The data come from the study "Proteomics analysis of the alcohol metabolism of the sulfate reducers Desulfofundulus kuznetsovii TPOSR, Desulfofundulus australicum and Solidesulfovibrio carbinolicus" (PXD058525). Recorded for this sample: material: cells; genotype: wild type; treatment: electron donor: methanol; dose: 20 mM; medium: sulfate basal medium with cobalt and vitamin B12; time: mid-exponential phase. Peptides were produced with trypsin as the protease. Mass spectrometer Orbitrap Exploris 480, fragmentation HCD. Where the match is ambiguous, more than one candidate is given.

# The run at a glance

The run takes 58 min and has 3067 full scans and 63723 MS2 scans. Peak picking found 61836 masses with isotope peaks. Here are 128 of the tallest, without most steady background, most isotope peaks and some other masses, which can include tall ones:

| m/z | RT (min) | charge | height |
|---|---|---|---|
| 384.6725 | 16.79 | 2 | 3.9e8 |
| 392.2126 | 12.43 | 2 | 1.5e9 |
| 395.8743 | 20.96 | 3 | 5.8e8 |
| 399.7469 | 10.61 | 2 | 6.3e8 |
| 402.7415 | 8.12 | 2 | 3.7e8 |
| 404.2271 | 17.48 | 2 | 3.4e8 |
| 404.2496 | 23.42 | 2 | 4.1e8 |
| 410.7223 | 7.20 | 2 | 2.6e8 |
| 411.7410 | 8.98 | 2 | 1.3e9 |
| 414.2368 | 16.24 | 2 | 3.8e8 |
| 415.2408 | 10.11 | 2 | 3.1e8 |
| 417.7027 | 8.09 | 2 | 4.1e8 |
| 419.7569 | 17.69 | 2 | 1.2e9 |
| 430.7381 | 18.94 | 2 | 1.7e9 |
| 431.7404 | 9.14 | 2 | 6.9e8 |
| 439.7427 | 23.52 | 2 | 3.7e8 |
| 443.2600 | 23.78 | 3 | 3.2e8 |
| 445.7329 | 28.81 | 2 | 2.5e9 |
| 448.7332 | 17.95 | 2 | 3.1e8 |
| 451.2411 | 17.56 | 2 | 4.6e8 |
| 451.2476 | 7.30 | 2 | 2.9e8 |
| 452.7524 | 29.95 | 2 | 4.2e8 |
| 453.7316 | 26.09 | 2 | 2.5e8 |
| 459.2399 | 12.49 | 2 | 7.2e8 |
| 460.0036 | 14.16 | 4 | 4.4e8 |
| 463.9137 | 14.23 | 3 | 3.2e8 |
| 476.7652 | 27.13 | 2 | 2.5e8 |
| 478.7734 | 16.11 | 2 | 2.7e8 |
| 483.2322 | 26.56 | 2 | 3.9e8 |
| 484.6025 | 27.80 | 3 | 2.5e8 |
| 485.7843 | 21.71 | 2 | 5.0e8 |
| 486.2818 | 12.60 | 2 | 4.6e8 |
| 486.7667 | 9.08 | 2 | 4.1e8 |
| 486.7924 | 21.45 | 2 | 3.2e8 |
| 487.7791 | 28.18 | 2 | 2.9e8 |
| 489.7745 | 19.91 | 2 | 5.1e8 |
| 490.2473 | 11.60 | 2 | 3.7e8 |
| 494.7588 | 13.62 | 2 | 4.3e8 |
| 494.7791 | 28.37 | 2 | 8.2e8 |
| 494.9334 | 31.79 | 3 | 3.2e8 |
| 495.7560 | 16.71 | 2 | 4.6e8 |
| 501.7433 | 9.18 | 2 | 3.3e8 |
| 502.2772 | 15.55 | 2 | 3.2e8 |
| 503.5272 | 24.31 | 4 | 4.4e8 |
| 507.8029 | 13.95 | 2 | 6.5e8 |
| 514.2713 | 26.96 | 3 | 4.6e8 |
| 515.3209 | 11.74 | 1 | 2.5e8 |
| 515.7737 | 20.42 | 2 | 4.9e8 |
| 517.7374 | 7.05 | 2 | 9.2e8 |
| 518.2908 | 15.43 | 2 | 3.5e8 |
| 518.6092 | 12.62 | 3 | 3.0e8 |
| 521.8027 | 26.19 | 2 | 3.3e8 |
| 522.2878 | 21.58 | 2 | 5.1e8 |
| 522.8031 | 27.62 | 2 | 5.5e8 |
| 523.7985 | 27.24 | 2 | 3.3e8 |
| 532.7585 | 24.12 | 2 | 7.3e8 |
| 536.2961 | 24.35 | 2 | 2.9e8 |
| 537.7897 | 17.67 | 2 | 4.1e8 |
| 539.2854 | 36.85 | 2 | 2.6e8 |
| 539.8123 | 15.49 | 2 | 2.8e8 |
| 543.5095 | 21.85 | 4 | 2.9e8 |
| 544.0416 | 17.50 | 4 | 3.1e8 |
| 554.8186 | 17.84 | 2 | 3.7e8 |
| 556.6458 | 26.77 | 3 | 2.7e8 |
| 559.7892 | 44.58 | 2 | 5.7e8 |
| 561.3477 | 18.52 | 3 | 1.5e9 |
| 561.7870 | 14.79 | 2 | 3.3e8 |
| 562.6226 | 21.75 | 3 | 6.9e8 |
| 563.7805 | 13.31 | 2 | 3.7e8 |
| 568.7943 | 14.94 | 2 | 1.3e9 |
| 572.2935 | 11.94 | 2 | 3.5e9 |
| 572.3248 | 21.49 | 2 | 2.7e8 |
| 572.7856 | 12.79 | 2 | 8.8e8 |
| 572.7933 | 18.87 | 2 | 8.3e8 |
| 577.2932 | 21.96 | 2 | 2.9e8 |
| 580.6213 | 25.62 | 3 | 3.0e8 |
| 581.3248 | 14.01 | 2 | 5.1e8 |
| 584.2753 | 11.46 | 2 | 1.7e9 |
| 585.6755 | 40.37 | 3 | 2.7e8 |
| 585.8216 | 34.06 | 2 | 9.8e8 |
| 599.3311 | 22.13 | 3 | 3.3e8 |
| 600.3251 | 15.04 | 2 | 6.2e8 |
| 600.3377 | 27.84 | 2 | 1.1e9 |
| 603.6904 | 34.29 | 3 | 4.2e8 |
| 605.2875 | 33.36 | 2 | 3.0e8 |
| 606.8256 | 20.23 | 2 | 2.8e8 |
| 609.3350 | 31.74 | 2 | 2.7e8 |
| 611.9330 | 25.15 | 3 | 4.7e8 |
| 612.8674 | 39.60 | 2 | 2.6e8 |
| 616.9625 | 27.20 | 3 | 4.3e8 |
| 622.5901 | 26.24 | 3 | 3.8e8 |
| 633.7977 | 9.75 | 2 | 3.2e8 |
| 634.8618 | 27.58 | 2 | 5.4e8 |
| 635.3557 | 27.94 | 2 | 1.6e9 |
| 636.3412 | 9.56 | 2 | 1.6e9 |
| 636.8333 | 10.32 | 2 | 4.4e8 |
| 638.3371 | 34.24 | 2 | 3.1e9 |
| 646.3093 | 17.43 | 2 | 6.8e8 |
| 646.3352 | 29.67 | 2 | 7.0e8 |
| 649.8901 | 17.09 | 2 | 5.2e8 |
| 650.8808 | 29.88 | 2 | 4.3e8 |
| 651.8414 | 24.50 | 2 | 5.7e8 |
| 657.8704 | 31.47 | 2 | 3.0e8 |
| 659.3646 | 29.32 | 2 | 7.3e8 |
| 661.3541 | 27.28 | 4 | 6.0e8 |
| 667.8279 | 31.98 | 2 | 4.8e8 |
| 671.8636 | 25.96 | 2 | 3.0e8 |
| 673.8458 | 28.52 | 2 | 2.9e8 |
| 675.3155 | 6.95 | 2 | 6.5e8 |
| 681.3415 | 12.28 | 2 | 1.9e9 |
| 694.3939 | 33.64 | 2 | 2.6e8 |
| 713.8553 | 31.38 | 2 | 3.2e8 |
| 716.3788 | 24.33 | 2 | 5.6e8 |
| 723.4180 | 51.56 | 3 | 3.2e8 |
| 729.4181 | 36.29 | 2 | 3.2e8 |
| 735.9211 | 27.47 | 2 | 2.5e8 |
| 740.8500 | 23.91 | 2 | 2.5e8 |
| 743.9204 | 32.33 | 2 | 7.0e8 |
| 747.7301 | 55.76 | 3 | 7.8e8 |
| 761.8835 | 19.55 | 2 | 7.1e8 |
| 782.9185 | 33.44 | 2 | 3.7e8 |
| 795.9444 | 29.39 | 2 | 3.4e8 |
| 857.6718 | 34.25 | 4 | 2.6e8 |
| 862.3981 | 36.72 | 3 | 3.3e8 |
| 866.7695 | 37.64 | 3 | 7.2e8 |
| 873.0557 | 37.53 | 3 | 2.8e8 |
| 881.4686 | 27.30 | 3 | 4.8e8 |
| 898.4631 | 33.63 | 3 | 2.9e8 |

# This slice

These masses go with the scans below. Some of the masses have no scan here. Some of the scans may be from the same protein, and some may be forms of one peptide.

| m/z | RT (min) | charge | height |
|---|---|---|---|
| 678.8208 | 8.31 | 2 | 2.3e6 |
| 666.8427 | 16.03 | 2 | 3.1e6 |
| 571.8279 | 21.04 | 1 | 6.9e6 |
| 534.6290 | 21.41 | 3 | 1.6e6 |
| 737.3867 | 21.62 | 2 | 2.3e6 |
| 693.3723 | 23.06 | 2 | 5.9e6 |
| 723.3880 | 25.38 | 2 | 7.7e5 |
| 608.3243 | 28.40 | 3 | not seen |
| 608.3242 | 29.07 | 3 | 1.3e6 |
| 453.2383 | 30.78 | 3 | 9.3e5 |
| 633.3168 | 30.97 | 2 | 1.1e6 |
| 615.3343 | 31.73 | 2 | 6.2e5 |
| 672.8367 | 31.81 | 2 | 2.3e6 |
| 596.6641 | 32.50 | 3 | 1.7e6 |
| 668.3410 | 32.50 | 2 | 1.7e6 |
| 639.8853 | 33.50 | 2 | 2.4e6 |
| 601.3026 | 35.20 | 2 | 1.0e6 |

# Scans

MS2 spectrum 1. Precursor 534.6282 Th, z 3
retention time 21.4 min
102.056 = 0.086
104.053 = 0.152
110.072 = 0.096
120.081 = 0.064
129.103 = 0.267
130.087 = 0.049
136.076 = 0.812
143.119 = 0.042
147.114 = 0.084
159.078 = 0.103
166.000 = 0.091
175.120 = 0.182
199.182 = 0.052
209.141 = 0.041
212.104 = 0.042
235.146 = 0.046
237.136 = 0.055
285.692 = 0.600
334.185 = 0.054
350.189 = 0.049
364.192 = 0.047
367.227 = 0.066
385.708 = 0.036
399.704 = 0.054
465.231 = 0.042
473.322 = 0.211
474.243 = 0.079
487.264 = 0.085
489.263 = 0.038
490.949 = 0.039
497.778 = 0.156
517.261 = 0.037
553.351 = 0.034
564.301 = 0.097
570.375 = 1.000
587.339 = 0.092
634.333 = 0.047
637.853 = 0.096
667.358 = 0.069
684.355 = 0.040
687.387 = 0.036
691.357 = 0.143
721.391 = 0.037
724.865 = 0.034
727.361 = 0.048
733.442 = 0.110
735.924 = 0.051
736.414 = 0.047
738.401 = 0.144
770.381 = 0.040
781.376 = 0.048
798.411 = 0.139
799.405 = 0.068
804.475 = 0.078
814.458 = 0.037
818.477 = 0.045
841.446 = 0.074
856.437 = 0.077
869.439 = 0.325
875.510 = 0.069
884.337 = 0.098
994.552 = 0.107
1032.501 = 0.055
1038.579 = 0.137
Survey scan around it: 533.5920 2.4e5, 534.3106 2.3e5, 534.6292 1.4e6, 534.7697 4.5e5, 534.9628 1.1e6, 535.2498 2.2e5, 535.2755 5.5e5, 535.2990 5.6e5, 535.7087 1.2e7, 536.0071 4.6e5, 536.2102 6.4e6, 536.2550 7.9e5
Proposed peptide: MPVHVYAAYPGLKR
Assignment confidence: 99%
Fragment ions: y_1 at 175.120, y_4 at 473.322, y_5 at 570.375, y_5^2+ at 285.692, y_6 at 733.442, y_6^2+ at 367.227, y_7 at 804.475, y_8 at 875.510, y_9 at 1038.579, y_11^2+ at 637.853, y_12^2+ at 687.387, y_13^2+ at 735.924, y_13^3+ at 490.949, b_4 at 465.231, b_5 at 564.301, b_6 at 727.361, b_6^2+ at 364.192, b_7 at 798.411, b_7^2+ at 399.704, b_8 at 869.439, b_9 at 1032.501, y_5-NH3 at 553.351, a_8 at 841.446, int. VH-CO at 209.141, int. VH at 237.136, int. PVHVYA at 667.358, Imm-M at 104.053, Imm-H at 110.072, Imm-Y at 136.076

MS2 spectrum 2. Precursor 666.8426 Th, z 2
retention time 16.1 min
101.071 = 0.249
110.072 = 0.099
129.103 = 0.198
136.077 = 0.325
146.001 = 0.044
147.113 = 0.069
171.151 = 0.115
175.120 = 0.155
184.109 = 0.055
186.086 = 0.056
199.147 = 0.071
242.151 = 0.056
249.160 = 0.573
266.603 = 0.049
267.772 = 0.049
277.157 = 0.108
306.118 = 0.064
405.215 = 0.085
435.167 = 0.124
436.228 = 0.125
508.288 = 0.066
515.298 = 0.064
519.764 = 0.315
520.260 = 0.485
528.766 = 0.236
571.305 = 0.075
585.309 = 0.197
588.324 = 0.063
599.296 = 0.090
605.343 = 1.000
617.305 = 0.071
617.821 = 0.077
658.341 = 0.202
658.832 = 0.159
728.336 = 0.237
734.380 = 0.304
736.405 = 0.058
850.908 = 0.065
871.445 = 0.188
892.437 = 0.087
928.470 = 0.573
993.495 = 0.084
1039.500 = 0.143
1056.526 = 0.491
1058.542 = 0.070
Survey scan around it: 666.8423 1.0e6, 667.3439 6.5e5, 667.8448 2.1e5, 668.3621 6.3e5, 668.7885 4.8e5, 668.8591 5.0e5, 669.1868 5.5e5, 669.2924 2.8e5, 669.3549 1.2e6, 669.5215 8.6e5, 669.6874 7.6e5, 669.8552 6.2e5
Proposed peptide: YIQGHEPGLYR
Assignment confidence: 99%
Fragment ions: y_1 at 175.120, y_4 at 508.288, y_5 at 605.343, y_6 at 734.380, y_7 at 871.445, y_7^2+ at 436.228, y_8 at 928.470, y_9 at 1056.526, y_9^2+ at 528.766, y_10^2+ at 585.309, b_2 at 277.157, b_3 at 405.215, b_5 at 599.296, b_6 at 728.336, y_5-NH3 at 588.324, y_9-NH3 at 1039.500, y_9-H2O^2+ at 519.764, y_9-NH3^2+ at 520.260, a_2 at 249.160, int. QG at 186.086, int. IQ at 242.151, Imm-Q at 101.071, Imm-H at 110.072, Imm-Y at 136.077

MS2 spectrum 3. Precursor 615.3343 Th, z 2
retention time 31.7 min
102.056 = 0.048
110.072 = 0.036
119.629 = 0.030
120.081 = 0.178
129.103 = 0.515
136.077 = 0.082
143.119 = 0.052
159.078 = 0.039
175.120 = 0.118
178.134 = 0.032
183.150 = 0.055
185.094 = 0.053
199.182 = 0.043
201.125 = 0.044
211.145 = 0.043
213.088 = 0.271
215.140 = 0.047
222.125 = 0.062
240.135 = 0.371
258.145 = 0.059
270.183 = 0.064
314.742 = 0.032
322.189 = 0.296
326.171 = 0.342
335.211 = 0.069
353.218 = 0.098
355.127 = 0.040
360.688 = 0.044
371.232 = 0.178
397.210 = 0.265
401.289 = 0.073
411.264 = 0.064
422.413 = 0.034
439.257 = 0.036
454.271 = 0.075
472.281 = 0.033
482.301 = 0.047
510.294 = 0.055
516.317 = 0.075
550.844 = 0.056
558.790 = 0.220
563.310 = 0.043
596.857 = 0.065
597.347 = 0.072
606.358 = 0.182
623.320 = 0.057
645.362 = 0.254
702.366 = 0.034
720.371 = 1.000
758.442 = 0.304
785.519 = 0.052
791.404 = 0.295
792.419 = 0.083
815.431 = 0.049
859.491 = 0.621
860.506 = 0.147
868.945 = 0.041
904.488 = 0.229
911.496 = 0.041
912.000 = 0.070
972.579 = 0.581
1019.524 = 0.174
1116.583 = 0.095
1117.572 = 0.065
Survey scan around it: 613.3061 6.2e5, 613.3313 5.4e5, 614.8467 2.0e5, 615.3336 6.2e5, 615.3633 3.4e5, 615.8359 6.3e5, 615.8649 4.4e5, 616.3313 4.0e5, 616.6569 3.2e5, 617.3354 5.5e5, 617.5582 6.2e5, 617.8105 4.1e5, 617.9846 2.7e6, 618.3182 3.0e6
Proposed peptide: IPDLAPSVDFR
Assignment confidence: 99%
Fragment ions: y_1 at 175.120, y_2 at 322.189, y_5 at 623.320, y_6 at 720.371, y_6^2+ at 360.688, y_7 at 791.404, y_8 at 904.488, y_9 at 1019.524, y_10 at 1116.583, y_10^2+ at 558.790, b_2 at 211.145, b_3 at 326.171, b_4 at 439.257, b_5 at 510.294, y_6-H2O at 702.366, a_2 at 183.150, a_4 at 411.264, a_5 at 482.301, int. PDLA at 397.210, Imm-F at 120.081

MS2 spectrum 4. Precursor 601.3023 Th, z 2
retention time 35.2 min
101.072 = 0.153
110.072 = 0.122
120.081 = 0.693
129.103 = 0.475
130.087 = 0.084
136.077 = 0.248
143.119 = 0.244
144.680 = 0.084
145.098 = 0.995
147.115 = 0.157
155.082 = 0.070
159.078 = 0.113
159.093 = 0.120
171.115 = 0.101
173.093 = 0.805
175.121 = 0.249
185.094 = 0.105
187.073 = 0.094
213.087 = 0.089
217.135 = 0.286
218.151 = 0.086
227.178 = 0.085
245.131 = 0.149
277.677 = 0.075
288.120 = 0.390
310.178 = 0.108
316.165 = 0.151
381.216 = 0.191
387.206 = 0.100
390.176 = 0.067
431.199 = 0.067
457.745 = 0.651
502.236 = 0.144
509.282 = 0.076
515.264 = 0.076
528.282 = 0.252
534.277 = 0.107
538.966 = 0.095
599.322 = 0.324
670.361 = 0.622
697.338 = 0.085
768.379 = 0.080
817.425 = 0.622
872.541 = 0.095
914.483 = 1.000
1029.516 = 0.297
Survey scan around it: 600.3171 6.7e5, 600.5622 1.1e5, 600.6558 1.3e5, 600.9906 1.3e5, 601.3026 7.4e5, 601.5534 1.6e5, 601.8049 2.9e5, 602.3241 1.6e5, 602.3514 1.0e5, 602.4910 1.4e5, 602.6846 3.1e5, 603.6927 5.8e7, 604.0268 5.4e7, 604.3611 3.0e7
Proposed peptide: TADPFAAFYAK
Assignment confidence: 99%
Fragment ions: y_1 at 147.115, y_2 at 218.151, y_3 at 381.216, y_4 at 528.282, y_5 at 599.322, y_6 at 670.361, y_7 at 817.425, y_8 at 914.483, y_8^2+ at 457.745, y_9 at 1029.516, y_9^2+ at 515.264, b_2 at 173.093, b_3 at 288.120, y_1-H2O at 129.103, y_1-NH3 at 130.087, b_2-H2O at 155.082, a_2 at 145.098, int. AD-CO at 159.078, int. DP-CO at 185.094, int. AD at 187.073, int. DP at 213.087, int. PF-CO at 217.135, int. PF at 245.131, int. PFA at 316.165, int. PFAA at 387.206, int. PFAAF at 534.277, int. PFAAFY at 697.338, Imm-F at 120.081, Imm-Y at 136.077

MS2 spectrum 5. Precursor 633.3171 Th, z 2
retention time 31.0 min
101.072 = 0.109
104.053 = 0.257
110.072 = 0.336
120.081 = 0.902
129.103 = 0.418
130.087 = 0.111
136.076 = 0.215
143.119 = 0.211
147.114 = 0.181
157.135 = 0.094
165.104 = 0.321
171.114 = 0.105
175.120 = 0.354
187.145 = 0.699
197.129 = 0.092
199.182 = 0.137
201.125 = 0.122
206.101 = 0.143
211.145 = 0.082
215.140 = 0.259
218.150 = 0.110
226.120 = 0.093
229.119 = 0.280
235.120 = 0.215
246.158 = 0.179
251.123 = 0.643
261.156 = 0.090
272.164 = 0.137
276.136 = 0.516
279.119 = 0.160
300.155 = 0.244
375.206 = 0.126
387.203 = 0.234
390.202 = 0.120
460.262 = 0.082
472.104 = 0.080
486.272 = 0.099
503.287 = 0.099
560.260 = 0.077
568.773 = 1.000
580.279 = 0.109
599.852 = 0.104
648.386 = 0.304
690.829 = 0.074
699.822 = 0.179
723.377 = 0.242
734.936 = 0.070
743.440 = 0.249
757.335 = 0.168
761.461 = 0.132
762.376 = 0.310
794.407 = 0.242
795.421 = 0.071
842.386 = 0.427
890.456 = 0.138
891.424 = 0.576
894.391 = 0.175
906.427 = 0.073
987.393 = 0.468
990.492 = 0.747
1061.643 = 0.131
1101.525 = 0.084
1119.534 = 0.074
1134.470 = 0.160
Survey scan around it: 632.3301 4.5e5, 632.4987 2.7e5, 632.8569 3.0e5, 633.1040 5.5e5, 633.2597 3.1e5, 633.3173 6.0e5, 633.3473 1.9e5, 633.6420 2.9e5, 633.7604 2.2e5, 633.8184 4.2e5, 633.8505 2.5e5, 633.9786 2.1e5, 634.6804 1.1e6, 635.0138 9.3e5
Proposed peptide: FQVEEFVPDR
Assignment confidence: 99%
Fragment ions: y_1 at 175.120, y_3 at 387.203, y_4 at 486.272, y_6 at 762.376, y_7 at 891.424, y_8 at 990.492, b_2 at 276.136, b_3 at 375.206, y_9-NH3 at 1101.525, Imm-Q at 101.072, Imm-F at 120.081

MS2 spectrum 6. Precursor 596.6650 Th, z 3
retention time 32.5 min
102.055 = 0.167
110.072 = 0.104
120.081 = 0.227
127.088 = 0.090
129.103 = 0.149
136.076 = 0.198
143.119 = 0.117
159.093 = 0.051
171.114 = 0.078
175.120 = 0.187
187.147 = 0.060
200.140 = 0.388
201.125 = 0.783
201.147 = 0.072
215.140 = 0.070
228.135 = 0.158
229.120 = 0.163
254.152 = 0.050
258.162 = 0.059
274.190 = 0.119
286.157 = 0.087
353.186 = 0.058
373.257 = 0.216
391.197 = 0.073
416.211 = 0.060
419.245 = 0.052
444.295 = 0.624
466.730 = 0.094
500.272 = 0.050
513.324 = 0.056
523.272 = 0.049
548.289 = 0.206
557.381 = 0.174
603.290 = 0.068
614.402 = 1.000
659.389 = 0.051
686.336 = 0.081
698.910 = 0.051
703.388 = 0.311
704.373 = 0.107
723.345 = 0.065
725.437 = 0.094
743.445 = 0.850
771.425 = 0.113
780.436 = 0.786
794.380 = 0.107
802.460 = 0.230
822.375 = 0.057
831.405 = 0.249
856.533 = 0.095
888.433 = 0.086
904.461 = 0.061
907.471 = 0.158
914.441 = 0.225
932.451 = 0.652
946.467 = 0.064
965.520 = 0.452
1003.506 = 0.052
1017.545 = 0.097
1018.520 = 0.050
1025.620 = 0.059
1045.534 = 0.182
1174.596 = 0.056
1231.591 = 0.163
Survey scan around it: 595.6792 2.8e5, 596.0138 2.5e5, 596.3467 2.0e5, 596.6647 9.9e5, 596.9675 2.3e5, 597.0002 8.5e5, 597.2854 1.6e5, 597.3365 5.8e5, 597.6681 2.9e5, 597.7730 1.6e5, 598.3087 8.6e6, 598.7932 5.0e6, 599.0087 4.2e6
Proposed peptide: DIYRPGETLEGLAVVR
Assignment confidence: 99%
Fragment ions: y_1 at 175.120, y_2 at 274.190, y_3 at 373.257, y_4 at 444.295, y_5 at 557.381, y_6 at 614.402, y_7 at 743.445, y_8 at 856.533, y_13^2+ at 698.910, y_14^2+ at 780.436, b_2 at 229.120, b_4 at 548.289, b_7 at 831.405, b_7^2+ at 416.211, b_8 at 932.451, b_8^2+ at 466.730, b_9 at 1045.534, b_9^2+ at 523.272, b_11 at 1231.591, y_7-H2O at 725.437, y_14-H2O^2+ at 771.425, b_8-H2O at 914.441, a_2 at 201.125, a_8 at 904.461, a_9 at 1017.545, int. GL-CO at 143.119, int. GL at 171.114, int. TL-CO at 187.147, int. TL at 215.140, Imm-E at 102.055, Imm-Y at 136.076
Looks chimeric with: NIYVGNLPFR, charge 2, m/z 596.83; its peaks: b_2 at 228.135, y_3 at 419.245, y_6 at 703.388, y_7 at 802.460, y_8 at 965.520

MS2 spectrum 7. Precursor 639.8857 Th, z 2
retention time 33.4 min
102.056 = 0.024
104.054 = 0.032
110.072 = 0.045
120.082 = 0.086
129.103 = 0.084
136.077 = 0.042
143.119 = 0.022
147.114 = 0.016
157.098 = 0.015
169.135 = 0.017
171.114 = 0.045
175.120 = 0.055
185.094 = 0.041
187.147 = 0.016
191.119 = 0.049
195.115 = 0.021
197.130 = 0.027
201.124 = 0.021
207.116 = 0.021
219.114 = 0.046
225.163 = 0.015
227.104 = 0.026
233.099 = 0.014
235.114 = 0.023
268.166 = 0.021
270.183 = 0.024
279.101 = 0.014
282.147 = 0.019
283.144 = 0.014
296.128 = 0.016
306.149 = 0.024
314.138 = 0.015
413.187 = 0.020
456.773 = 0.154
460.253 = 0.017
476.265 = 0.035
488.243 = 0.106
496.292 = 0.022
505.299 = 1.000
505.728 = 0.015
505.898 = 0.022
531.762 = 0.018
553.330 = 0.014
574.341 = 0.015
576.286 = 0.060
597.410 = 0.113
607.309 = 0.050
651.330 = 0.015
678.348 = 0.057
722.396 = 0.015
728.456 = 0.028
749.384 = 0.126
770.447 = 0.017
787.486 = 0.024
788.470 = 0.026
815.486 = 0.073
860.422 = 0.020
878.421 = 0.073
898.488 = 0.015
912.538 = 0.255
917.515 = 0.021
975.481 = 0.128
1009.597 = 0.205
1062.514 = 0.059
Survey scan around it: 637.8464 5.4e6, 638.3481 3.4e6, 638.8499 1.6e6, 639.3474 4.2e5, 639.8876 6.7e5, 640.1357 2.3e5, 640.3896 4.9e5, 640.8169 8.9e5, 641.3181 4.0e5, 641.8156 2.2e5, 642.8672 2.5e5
Proposed peptide: LGVPPSMPVLIR
Assignment confidence: 99%
Fragment ions: y_1 at 175.120, y_5 at 597.410, y_6 at 728.456, y_7 at 815.486, y_8 at 912.538, y_8^2+ at 456.773, y_9 at 1009.597, y_9^2+ at 505.299, b_2 at 171.114, b_3 at 270.183, y_9-H2O^2+ at 496.292, y_11-H2O^2+ at 574.341, a_2 at 143.119, int. GV-CO at 129.103, int. GV at 157.098, int. VP-CO at 169.135, int. PS at 185.094, int. PP at 195.115, int. VP at 197.130, int. PPS at 282.147, int. PPSM at 413.187, Imm-M at 104.054
Looks chimeric with: AFSPEAAMAVMR, charge 2, m/z 640.82; its peaks: b_2 at 219.114, b_3 at 306.149, y_4 at 476.265, y_5 at 607.309, y_6 at 678.348, y_7 at 749.384, y_9 at 975.481, y_10 at 1062.514

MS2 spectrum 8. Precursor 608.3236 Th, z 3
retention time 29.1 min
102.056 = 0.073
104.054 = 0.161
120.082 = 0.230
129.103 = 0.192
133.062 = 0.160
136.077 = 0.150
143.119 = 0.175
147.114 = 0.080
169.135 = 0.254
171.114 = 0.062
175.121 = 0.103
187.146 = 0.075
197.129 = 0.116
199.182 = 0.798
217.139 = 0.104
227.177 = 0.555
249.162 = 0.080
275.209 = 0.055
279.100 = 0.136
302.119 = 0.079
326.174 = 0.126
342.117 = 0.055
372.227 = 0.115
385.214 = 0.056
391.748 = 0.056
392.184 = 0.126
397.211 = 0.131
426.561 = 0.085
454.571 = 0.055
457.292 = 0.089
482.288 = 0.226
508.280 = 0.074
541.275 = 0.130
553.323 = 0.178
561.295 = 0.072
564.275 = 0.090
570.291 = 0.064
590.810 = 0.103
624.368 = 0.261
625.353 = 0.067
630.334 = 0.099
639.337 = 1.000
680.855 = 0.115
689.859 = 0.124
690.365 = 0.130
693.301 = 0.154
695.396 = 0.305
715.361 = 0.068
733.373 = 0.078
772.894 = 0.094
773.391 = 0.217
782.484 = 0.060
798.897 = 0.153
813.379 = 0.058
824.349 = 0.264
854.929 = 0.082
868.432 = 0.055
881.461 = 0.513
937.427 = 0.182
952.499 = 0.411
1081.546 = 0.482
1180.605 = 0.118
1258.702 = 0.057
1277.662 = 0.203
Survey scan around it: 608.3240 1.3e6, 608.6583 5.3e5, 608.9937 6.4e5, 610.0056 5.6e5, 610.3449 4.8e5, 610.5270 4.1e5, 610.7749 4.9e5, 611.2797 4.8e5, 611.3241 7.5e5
Proposed peptide: LLMSTPVEAGEAAAGHIR
Assignment confidence: 99%
Fragment ions: y_1 at 175.121, y_4 at 482.288, y_5 at 553.323, y_6 at 624.368, y_7 at 695.396, y_9 at 881.461, y_10 at 952.499, y_11 at 1081.546, y_11^2+ at 541.275, y_12 at 1180.605, y_12^2+ at 590.810, y_13 at 1277.662, y_13^2+ at 639.337, y_14^2+ at 689.859, y_15^2+ at 733.373, y_16^2+ at 798.897, b_2 at 227.177, y_13-H2O^2+ at 630.334, y_14-H2O^2+ at 680.855, a_2 at 199.182, int. PV-CO at 169.135, int. PV at 197.129, int. PVE at 326.174, int. PVEA at 397.211, Imm-E at 102.056, Imm-M at 104.054, y_14^2+ 13C at 690.365

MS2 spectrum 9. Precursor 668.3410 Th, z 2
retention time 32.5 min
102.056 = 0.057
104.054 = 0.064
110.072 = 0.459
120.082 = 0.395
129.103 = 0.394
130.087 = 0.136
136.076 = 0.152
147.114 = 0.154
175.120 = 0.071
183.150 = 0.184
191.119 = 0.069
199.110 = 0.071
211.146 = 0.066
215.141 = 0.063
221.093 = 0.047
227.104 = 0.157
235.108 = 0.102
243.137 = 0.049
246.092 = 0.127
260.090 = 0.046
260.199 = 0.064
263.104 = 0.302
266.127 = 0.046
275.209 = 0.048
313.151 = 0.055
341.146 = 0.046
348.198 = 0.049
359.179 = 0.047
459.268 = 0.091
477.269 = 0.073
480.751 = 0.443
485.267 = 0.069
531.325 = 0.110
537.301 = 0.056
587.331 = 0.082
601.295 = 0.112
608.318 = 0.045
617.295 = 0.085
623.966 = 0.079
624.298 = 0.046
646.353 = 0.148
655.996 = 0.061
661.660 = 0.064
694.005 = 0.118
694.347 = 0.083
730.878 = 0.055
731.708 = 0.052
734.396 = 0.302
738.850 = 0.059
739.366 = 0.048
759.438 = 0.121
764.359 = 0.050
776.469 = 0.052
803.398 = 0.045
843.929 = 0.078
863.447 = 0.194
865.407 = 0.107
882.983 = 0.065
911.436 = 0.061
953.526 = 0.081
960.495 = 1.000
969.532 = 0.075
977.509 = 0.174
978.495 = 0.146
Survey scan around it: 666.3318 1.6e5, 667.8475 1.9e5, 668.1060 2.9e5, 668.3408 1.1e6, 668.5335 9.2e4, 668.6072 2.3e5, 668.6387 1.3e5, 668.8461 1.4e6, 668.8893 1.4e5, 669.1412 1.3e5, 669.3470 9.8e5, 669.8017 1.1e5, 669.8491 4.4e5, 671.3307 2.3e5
Proposed peptide: FDIPEFQGQVR
Assignment confidence: 99%
Fragment ions: y_1 at 175.120, y_4 at 459.268, y_5 at 587.331, y_6 at 734.396, y_7 at 863.447, y_8 at 960.495, y_8^2+ at 480.751, y_9^2+ at 537.301, b_2 at 263.104, a_2 at 235.108, a_3 at 348.198, Imm-E at 102.056, Imm-F at 120.082

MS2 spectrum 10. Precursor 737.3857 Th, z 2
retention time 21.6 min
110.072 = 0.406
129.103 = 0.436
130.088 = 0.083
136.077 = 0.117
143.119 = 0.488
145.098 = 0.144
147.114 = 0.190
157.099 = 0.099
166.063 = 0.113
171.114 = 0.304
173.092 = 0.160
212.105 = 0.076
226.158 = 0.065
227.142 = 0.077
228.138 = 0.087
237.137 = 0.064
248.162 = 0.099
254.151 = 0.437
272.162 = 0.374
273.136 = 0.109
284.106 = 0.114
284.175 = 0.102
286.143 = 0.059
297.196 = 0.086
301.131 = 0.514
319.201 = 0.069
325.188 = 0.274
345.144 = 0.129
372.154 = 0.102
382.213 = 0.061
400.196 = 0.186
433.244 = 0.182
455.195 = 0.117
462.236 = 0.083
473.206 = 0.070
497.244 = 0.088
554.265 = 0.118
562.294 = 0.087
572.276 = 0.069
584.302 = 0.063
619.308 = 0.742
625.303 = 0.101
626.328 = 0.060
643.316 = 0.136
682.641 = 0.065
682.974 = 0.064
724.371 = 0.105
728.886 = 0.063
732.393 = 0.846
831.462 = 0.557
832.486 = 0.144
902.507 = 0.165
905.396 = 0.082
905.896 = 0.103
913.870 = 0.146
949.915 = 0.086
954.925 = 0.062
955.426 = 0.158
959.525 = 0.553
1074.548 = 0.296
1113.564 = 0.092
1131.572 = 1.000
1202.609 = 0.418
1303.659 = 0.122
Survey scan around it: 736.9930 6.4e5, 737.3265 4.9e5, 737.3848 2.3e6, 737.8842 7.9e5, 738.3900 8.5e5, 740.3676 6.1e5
Proposed peptide: GLTAGDGAVLGENATK
Assignment confidence: 99%
Fragment ions: y_1 at 147.114, y_2 at 248.162, y_3 at 319.201, y_4 at 433.244, y_6 at 619.308, y_7 at 732.393, y_8 at 831.462, y_9 at 902.507, y_10 at 959.525, y_11 at 1074.548, y_12 at 1131.572, y_13 at 1202.609, y_14 at 1303.659, b_2 at 171.114, b_3 at 272.162, b_7 at 572.276, y_1-H2O at 129.103, y_1-NH3 at 130.088, y_12-H2O at 1113.564, b_3-H2O at 254.151, b_4-H2O at 325.188, b_5-H2O at 382.213, b_6-H2O at 497.244, b_7-H2O at 554.265, b_8-H2O at 625.303, b_9-H2O at 724.371, a_2 at 143.119, int. TA-CO at 145.098, int. TA at 173.092, int. TAGD at 345.144, int. GENA at 372.154

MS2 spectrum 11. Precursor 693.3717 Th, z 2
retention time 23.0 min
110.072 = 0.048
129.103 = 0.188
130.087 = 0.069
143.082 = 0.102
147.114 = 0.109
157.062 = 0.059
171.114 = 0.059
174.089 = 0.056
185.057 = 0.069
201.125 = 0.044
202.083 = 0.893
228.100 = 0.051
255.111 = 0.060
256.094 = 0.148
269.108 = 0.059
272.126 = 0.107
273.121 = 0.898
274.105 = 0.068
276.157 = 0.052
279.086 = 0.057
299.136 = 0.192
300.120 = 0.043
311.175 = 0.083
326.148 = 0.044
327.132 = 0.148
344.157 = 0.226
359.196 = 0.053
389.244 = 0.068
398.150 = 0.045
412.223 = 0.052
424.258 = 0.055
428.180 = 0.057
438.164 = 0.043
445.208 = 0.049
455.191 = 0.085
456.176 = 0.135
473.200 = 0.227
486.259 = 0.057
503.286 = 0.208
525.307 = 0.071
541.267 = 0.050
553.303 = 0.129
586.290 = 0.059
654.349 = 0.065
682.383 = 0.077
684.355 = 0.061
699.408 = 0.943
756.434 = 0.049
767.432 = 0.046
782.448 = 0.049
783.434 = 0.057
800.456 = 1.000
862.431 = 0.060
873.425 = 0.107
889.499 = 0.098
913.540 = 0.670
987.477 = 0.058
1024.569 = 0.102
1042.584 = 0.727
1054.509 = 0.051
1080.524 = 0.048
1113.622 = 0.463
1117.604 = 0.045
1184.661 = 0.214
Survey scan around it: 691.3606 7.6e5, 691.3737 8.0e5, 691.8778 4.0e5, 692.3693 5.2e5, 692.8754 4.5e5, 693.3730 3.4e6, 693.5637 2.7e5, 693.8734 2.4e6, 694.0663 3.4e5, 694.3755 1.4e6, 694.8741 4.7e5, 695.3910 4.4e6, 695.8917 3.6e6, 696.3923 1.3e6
Proposed peptide: SNAAEITPVNLEK
Assignment confidence: 99%
Fragment ions: y_1 at 147.114, y_2 at 276.157, y_3 at 389.244, y_4 at 503.286, y_6 at 699.408, y_7 at 800.456, y_8 at 913.540, y_9 at 1042.584, y_10 at 1113.622, y_11 at 1184.661, b_2 at 202.083, b_3 at 273.121, b_4 at 344.157, b_5 at 473.200, b_6 at 586.290, y_1-H2O at 129.103, y_1-NH3 at 130.087, y_4-NH3 at 486.259, y_6-NH3 at 682.383, y_7-H2O at 782.448, y_7-NH3 at 783.434, y_9-H2O at 1024.569, b_2-NH3 at 185.057, b_3-H2O at 255.111, b_3-NH3 at 256.094, b_4-H2O at 326.148, b_4-NH3 at 327.132, b_5-H2O at 455.191, b_5-NH3 at 456.176, a_2 at 174.089, a_5 at 445.208, int. AA at 143.082, int. AAE at 272.126, int. PVN at 311.175, int. TPVN at 412.223, int. PVNL at 424.258, int. PVNLE at 553.303

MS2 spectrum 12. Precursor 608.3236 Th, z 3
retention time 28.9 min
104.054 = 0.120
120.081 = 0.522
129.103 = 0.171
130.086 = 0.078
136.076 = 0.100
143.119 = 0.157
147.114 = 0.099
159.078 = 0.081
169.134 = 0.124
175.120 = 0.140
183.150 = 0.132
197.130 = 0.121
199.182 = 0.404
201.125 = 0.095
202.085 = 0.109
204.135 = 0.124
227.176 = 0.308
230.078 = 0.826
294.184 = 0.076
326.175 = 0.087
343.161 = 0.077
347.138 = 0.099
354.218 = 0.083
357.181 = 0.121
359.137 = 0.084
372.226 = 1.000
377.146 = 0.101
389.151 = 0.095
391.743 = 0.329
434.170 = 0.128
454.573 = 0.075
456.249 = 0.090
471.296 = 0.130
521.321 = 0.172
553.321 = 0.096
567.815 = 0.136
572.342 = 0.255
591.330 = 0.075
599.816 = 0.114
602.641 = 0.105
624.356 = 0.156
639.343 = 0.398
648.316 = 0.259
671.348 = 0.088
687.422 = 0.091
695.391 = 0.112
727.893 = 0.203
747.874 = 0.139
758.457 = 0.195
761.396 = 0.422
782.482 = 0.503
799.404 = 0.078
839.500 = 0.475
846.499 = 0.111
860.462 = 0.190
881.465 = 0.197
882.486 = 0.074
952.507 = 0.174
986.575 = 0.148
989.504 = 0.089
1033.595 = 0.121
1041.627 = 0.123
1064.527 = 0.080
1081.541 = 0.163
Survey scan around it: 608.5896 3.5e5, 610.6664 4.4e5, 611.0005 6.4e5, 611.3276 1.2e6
The same precursor as scan 8 and at about the same time. Shared peaks include that scan's y_1, y_5, y_6, y_7, y_9, y_10, y_11 and y_13^2+.
Proposed peptide: LLMSTPVEAGEAAAGHIR
Assignment confidence: 99%
Fragment ions: y_1 at 175.120, y_5 at 553.321, y_6 at 624.356, y_7 at 695.391, y_9 at 881.465, y_10 at 952.507, y_11 at 1081.541, y_13^2+ at 639.343, b_2 at 227.176, y_11-NH3 at 1064.527, a_2 at 199.182, precursor-NH3^3+ at 602.641, int. EAAA at 343.161, Imm-M at 104.054
Looks chimeric with: DNFGPITVPAGK, charge 2, m/z 608.32; its peaks: y_1 at 147.114, y_2 at 204.135, b_2 at 230.078, y_4 at 372.226, b_3 at 377.146, b_4 at 434.170, y_5 at 471.296, y_6 at 572.342, y_8 at 782.482, y_9 at 839.500, y_10 at 986.575

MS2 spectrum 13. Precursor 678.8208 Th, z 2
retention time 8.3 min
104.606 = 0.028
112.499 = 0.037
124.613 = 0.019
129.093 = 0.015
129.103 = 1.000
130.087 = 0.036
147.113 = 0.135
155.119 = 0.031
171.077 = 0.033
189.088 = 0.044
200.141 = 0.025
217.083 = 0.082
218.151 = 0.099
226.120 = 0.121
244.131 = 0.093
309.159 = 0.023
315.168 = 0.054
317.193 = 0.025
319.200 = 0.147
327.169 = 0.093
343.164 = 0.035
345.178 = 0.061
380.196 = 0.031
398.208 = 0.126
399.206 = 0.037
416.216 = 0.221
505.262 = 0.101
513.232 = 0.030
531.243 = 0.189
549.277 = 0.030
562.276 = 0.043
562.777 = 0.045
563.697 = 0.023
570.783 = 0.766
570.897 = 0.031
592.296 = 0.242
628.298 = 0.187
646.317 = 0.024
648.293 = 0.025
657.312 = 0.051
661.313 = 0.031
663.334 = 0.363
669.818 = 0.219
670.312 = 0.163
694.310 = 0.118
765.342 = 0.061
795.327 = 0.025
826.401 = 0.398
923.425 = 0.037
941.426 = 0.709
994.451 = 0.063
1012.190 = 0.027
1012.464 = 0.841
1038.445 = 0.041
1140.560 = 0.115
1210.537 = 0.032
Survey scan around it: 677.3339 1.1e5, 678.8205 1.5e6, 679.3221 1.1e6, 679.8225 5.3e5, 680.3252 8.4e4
Proposed peptide: TDKADYASGETAK
Assignment confidence: 99%
Fragment ions: y_1 at 147.113, y_2 at 218.151, y_3 at 319.200, y_5 at 505.262, y_6 at 592.296, y_7 at 663.334, y_8 at 826.401, y_9 at 941.426, y_10 at 1012.464, y_11 at 1140.560, y_11^2+ at 570.783, y_12^2+ at 628.298, b_2 at 217.083, b_3 at 345.178, b_4 at 416.216, b_5 at 531.243, b_6 at 694.310, b_7 at 765.342, b_10 at 1038.445, b_12 at 1210.537, y_1-H2O at 129.103, y_1-NH3 at 130.087, y_2-H2O at 200.141, y_10-H2O at 994.451, y_11-NH3^2+ at 562.276, b_3-H2O at 327.169, b_4-H2O at 398.208, b_5-H2O at 513.232, a_2 at 189.088, precursor-H2O^2+ at 669.818, precursor-NH3^2+ at 670.312, int. DK at 244.131, int. DKA at 315.168, y_11-NH3^2+ 13C at 562.777

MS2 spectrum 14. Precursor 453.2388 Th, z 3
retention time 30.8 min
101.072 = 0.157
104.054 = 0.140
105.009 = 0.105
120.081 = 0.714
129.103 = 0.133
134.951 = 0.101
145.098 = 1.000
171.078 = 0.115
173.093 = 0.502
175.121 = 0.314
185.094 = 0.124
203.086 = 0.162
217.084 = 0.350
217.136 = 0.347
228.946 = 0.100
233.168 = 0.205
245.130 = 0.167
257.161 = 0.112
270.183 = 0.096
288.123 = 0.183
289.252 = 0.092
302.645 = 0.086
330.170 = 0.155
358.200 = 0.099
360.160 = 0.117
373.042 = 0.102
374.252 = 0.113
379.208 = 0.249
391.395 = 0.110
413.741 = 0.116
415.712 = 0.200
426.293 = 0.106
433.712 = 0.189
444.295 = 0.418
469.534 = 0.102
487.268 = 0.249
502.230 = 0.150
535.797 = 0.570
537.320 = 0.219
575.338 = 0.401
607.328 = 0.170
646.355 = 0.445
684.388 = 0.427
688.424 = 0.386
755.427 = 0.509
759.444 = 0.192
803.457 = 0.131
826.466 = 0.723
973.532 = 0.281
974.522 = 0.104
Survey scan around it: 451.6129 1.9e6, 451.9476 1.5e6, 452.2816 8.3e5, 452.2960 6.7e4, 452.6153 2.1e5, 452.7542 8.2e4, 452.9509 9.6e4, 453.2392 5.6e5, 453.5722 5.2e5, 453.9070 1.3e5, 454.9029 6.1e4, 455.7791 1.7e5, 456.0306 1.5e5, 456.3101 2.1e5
Relative to scan 4, the neutral mass is about 156.10 Da heavier. Shared peaks include scan 4's b_2 and b_3. Moved by the same mass: that scan's y_2 to 374.252 (y_3 here), y_3 to 537.320 (y_4 here), y_4 to 684.388 (y_5 here), y_5 to 755.427 (y_6 here), y_6 to 826.466 (y_7 here).
Proposed peptide: TADPFAAFYAKR
Assignment confidence: 99%
Fragment ions: y_1 at 175.121, y_3 at 374.252, y_4 at 537.320, y_5 at 684.388, y_6 at 755.427, y_7 at 826.466, y_8 at 973.532, y_8^2+ at 487.268, y_9^2+ at 535.797, b_2 at 173.093, b_3 at 288.123, a_2 at 145.098, int. PF-CO at 217.136, int. PF at 245.130, int. DPF at 360.160, Imm-F at 120.081

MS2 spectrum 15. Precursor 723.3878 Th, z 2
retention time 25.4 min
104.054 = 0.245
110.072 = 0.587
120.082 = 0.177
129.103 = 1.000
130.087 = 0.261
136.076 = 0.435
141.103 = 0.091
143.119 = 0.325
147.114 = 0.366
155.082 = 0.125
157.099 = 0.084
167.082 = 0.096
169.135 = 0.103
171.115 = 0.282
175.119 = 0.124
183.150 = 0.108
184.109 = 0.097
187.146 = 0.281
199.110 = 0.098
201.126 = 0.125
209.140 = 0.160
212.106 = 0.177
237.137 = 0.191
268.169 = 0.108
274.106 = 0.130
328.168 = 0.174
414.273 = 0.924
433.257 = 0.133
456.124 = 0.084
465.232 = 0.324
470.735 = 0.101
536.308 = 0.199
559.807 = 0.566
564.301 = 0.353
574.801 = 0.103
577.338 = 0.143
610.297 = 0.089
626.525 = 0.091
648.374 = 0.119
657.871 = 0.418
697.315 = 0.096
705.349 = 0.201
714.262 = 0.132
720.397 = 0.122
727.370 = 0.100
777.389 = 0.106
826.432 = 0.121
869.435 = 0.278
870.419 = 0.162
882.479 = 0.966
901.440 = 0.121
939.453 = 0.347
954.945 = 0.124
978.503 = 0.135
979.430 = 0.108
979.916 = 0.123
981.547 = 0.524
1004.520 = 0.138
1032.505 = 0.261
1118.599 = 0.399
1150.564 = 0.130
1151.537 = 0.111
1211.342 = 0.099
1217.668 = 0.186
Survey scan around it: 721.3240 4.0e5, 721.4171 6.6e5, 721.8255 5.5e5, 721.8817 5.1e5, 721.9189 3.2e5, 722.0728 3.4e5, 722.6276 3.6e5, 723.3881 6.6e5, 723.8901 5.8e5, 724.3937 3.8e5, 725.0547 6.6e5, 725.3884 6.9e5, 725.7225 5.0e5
Against scan 1, this peptide measures about 156.10 Da lighter. Recurring here: scan 1's b_4, b_5, b_6, b_8 and b_9. Shifted by that mass, divided by the ion's charge: scan 1's y_5 to 414.273 (y_4 here), y_6 to 577.338 (y_5 here), y_7 to 648.374 (y_6 here), y_9 to 882.479 (y_8 here), y_11^2+ to 559.807 (y_10^2+ here).
Proposed peptide: MPVHVYAAYPGLK
Assignment confidence: 99%
Fragment ions: y_1 at 147.114, y_4 at 414.273, y_5 at 577.338, y_6 at 648.374, y_8 at 882.479, y_9 at 981.547, y_10 at 1118.599, y_10^2+ at 559.807, y_11 at 1217.668, y_12^2+ at 657.871, b_3 at 328.168, b_4 at 465.232, b_5 at 564.301, b_6 at 727.370, b_8 at 869.435, b_9 at 1032.505, y_1-H2O at 129.103, y_1-NH3 at 130.087, a_5 at 536.308, int. GL-CO at 143.119, int. PG at 155.082, int. GL at 171.115, int. VH-CO at 209.140, int. VH at 237.137, int. PGL at 268.169, int. PVHV at 433.257, Imm-M at 104.054, Imm-H at 110.072, Imm-Y at 136.076

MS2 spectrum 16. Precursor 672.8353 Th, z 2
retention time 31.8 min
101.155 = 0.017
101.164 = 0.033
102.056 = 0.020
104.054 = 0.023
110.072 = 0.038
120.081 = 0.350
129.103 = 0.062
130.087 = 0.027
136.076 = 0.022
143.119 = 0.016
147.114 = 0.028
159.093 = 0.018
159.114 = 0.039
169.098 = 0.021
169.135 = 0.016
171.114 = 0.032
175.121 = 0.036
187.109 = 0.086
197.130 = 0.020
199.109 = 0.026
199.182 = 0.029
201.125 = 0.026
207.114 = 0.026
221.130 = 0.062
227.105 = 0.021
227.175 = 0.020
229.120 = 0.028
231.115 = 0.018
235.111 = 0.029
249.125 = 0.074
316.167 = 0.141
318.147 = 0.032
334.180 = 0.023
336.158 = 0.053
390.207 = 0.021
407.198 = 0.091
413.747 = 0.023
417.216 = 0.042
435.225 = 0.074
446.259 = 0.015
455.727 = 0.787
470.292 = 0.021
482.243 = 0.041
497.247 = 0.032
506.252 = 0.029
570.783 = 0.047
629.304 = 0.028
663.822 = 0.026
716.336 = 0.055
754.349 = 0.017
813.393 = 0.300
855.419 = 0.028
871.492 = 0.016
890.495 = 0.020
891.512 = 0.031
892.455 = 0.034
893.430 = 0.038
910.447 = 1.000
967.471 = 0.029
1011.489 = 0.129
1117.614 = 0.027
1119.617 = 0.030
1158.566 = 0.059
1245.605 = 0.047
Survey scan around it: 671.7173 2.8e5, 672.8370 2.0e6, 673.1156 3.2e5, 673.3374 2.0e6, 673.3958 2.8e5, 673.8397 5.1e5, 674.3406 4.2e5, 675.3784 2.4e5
Proposed peptide: VSFTPPSFGSYR
Assignment confidence: 99%
Fragment ions: y_1 at 175.121, y_4 at 482.243, y_5 at 629.304, y_6 at 716.336, y_7 at 813.393, y_7^2+ at 407.198, y_8 at 910.447, y_8^2+ at 455.727, y_9 at 1011.489, y_9^2+ at 506.252, y_10 at 1158.566, y_11 at 1245.605, b_2 at 187.109, b_3 at 334.180, b_4 at 435.225, y_8-NH3 at 893.430, y_9-H2O^2+ at 497.247, y_10-H2O^2+ at 570.783, b_2-H2O at 169.098, b_3-H2O at 316.167, b_4-H2O at 417.216, a_2 at 159.114, precursor-H2O^2+ at 663.822, int. TP-CO at 171.114, int. TP at 199.109, int. SF-CO at 207.114, int. FT-CO at 221.130, int. FT-H2O at 231.115, int. SF at 235.111, int. FT at 249.125, int. SFT-H2O at 318.147, int. SFT at 336.158, Imm-F at 120.081, Imm-Y at 136.076

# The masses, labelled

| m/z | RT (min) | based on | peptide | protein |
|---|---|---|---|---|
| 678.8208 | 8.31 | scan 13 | TDKADYASGETAK | Alpha-2-macroglobulin (A0A4P6HJG3) |
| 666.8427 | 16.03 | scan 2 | YIQGHEPGLYR | Alpha-2-macroglobulin (A0A4P6HJG3) |
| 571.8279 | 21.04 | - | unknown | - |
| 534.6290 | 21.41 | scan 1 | MPVHVYAAYPGLKR | Alpha-2-macroglobulin (A0A4P6HJG3) |
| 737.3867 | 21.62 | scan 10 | GLTAGDGAVLGENATK | Alpha-2-macroglobulin (A0A4P6HJG3) |
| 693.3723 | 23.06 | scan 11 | SNAAEITPVNLEK | Alpha-2-macroglobulin (A0A4P6HJG3) |
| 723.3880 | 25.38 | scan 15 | MPVHVYAAYPGLK | Alpha-2-macroglobulin (A0A4P6HJG3) |
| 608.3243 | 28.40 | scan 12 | LLMSTPVEAGEAAAGHIR | Alpha-2-macroglobulin (A0A4P6HJG3) |
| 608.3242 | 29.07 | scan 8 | LLMSTPVEAGEAAAGHIR | Alpha-2-macroglobulin (A0A4P6HJG3) |
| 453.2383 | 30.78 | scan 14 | TADPFAAFYAKR | Alpha-2-macroglobulin (A0A4P6HJG3) |
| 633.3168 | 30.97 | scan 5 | FQVEEFVPDR | Alpha-2-macroglobulin (A0A4P6HJG3) |
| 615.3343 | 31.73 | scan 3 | IPDLAPSVDFR | Alpha-2-macroglobulin (A0A4P6HJG3) |
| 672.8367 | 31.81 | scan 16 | VSFTPPSFGSYR | Alpha-2-macroglobulin (A0A4P6HJG3) |
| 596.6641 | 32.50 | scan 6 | DIYRPGETLEGLAVVR | Alpha-2-macroglobulin (A0A4P6HJG3) |
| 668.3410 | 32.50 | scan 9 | FDIPEFQGQVR | Alpha-2-macroglobulin (A0A4P6HJG3) |
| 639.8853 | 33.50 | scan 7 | LGVPPSMPVLIR | Alpha-2-macroglobulin (A0A4P6HJG3) |
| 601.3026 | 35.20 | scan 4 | TADPFAAFYAK | Alpha-2-macroglobulin (A0A4P6HJG3) |

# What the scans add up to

- Scans 1, 2, 3, 4, 5, 6, 7, 8, 9, 10, 11, 12, 13, 14, 15 and 16: 15 peptides of Alpha-2-macroglobulin (C3Y92_07020, A0A4P6HJG3, Solidesulfovibrio carbinolicus). These scans cover residues 303-320, 355-370, 374-384, 459-482, 614-629, 633-644, 697-706, 827-840, 916-927, 965-977, 1105-1116 and 1184-1194 of its 1834 residues.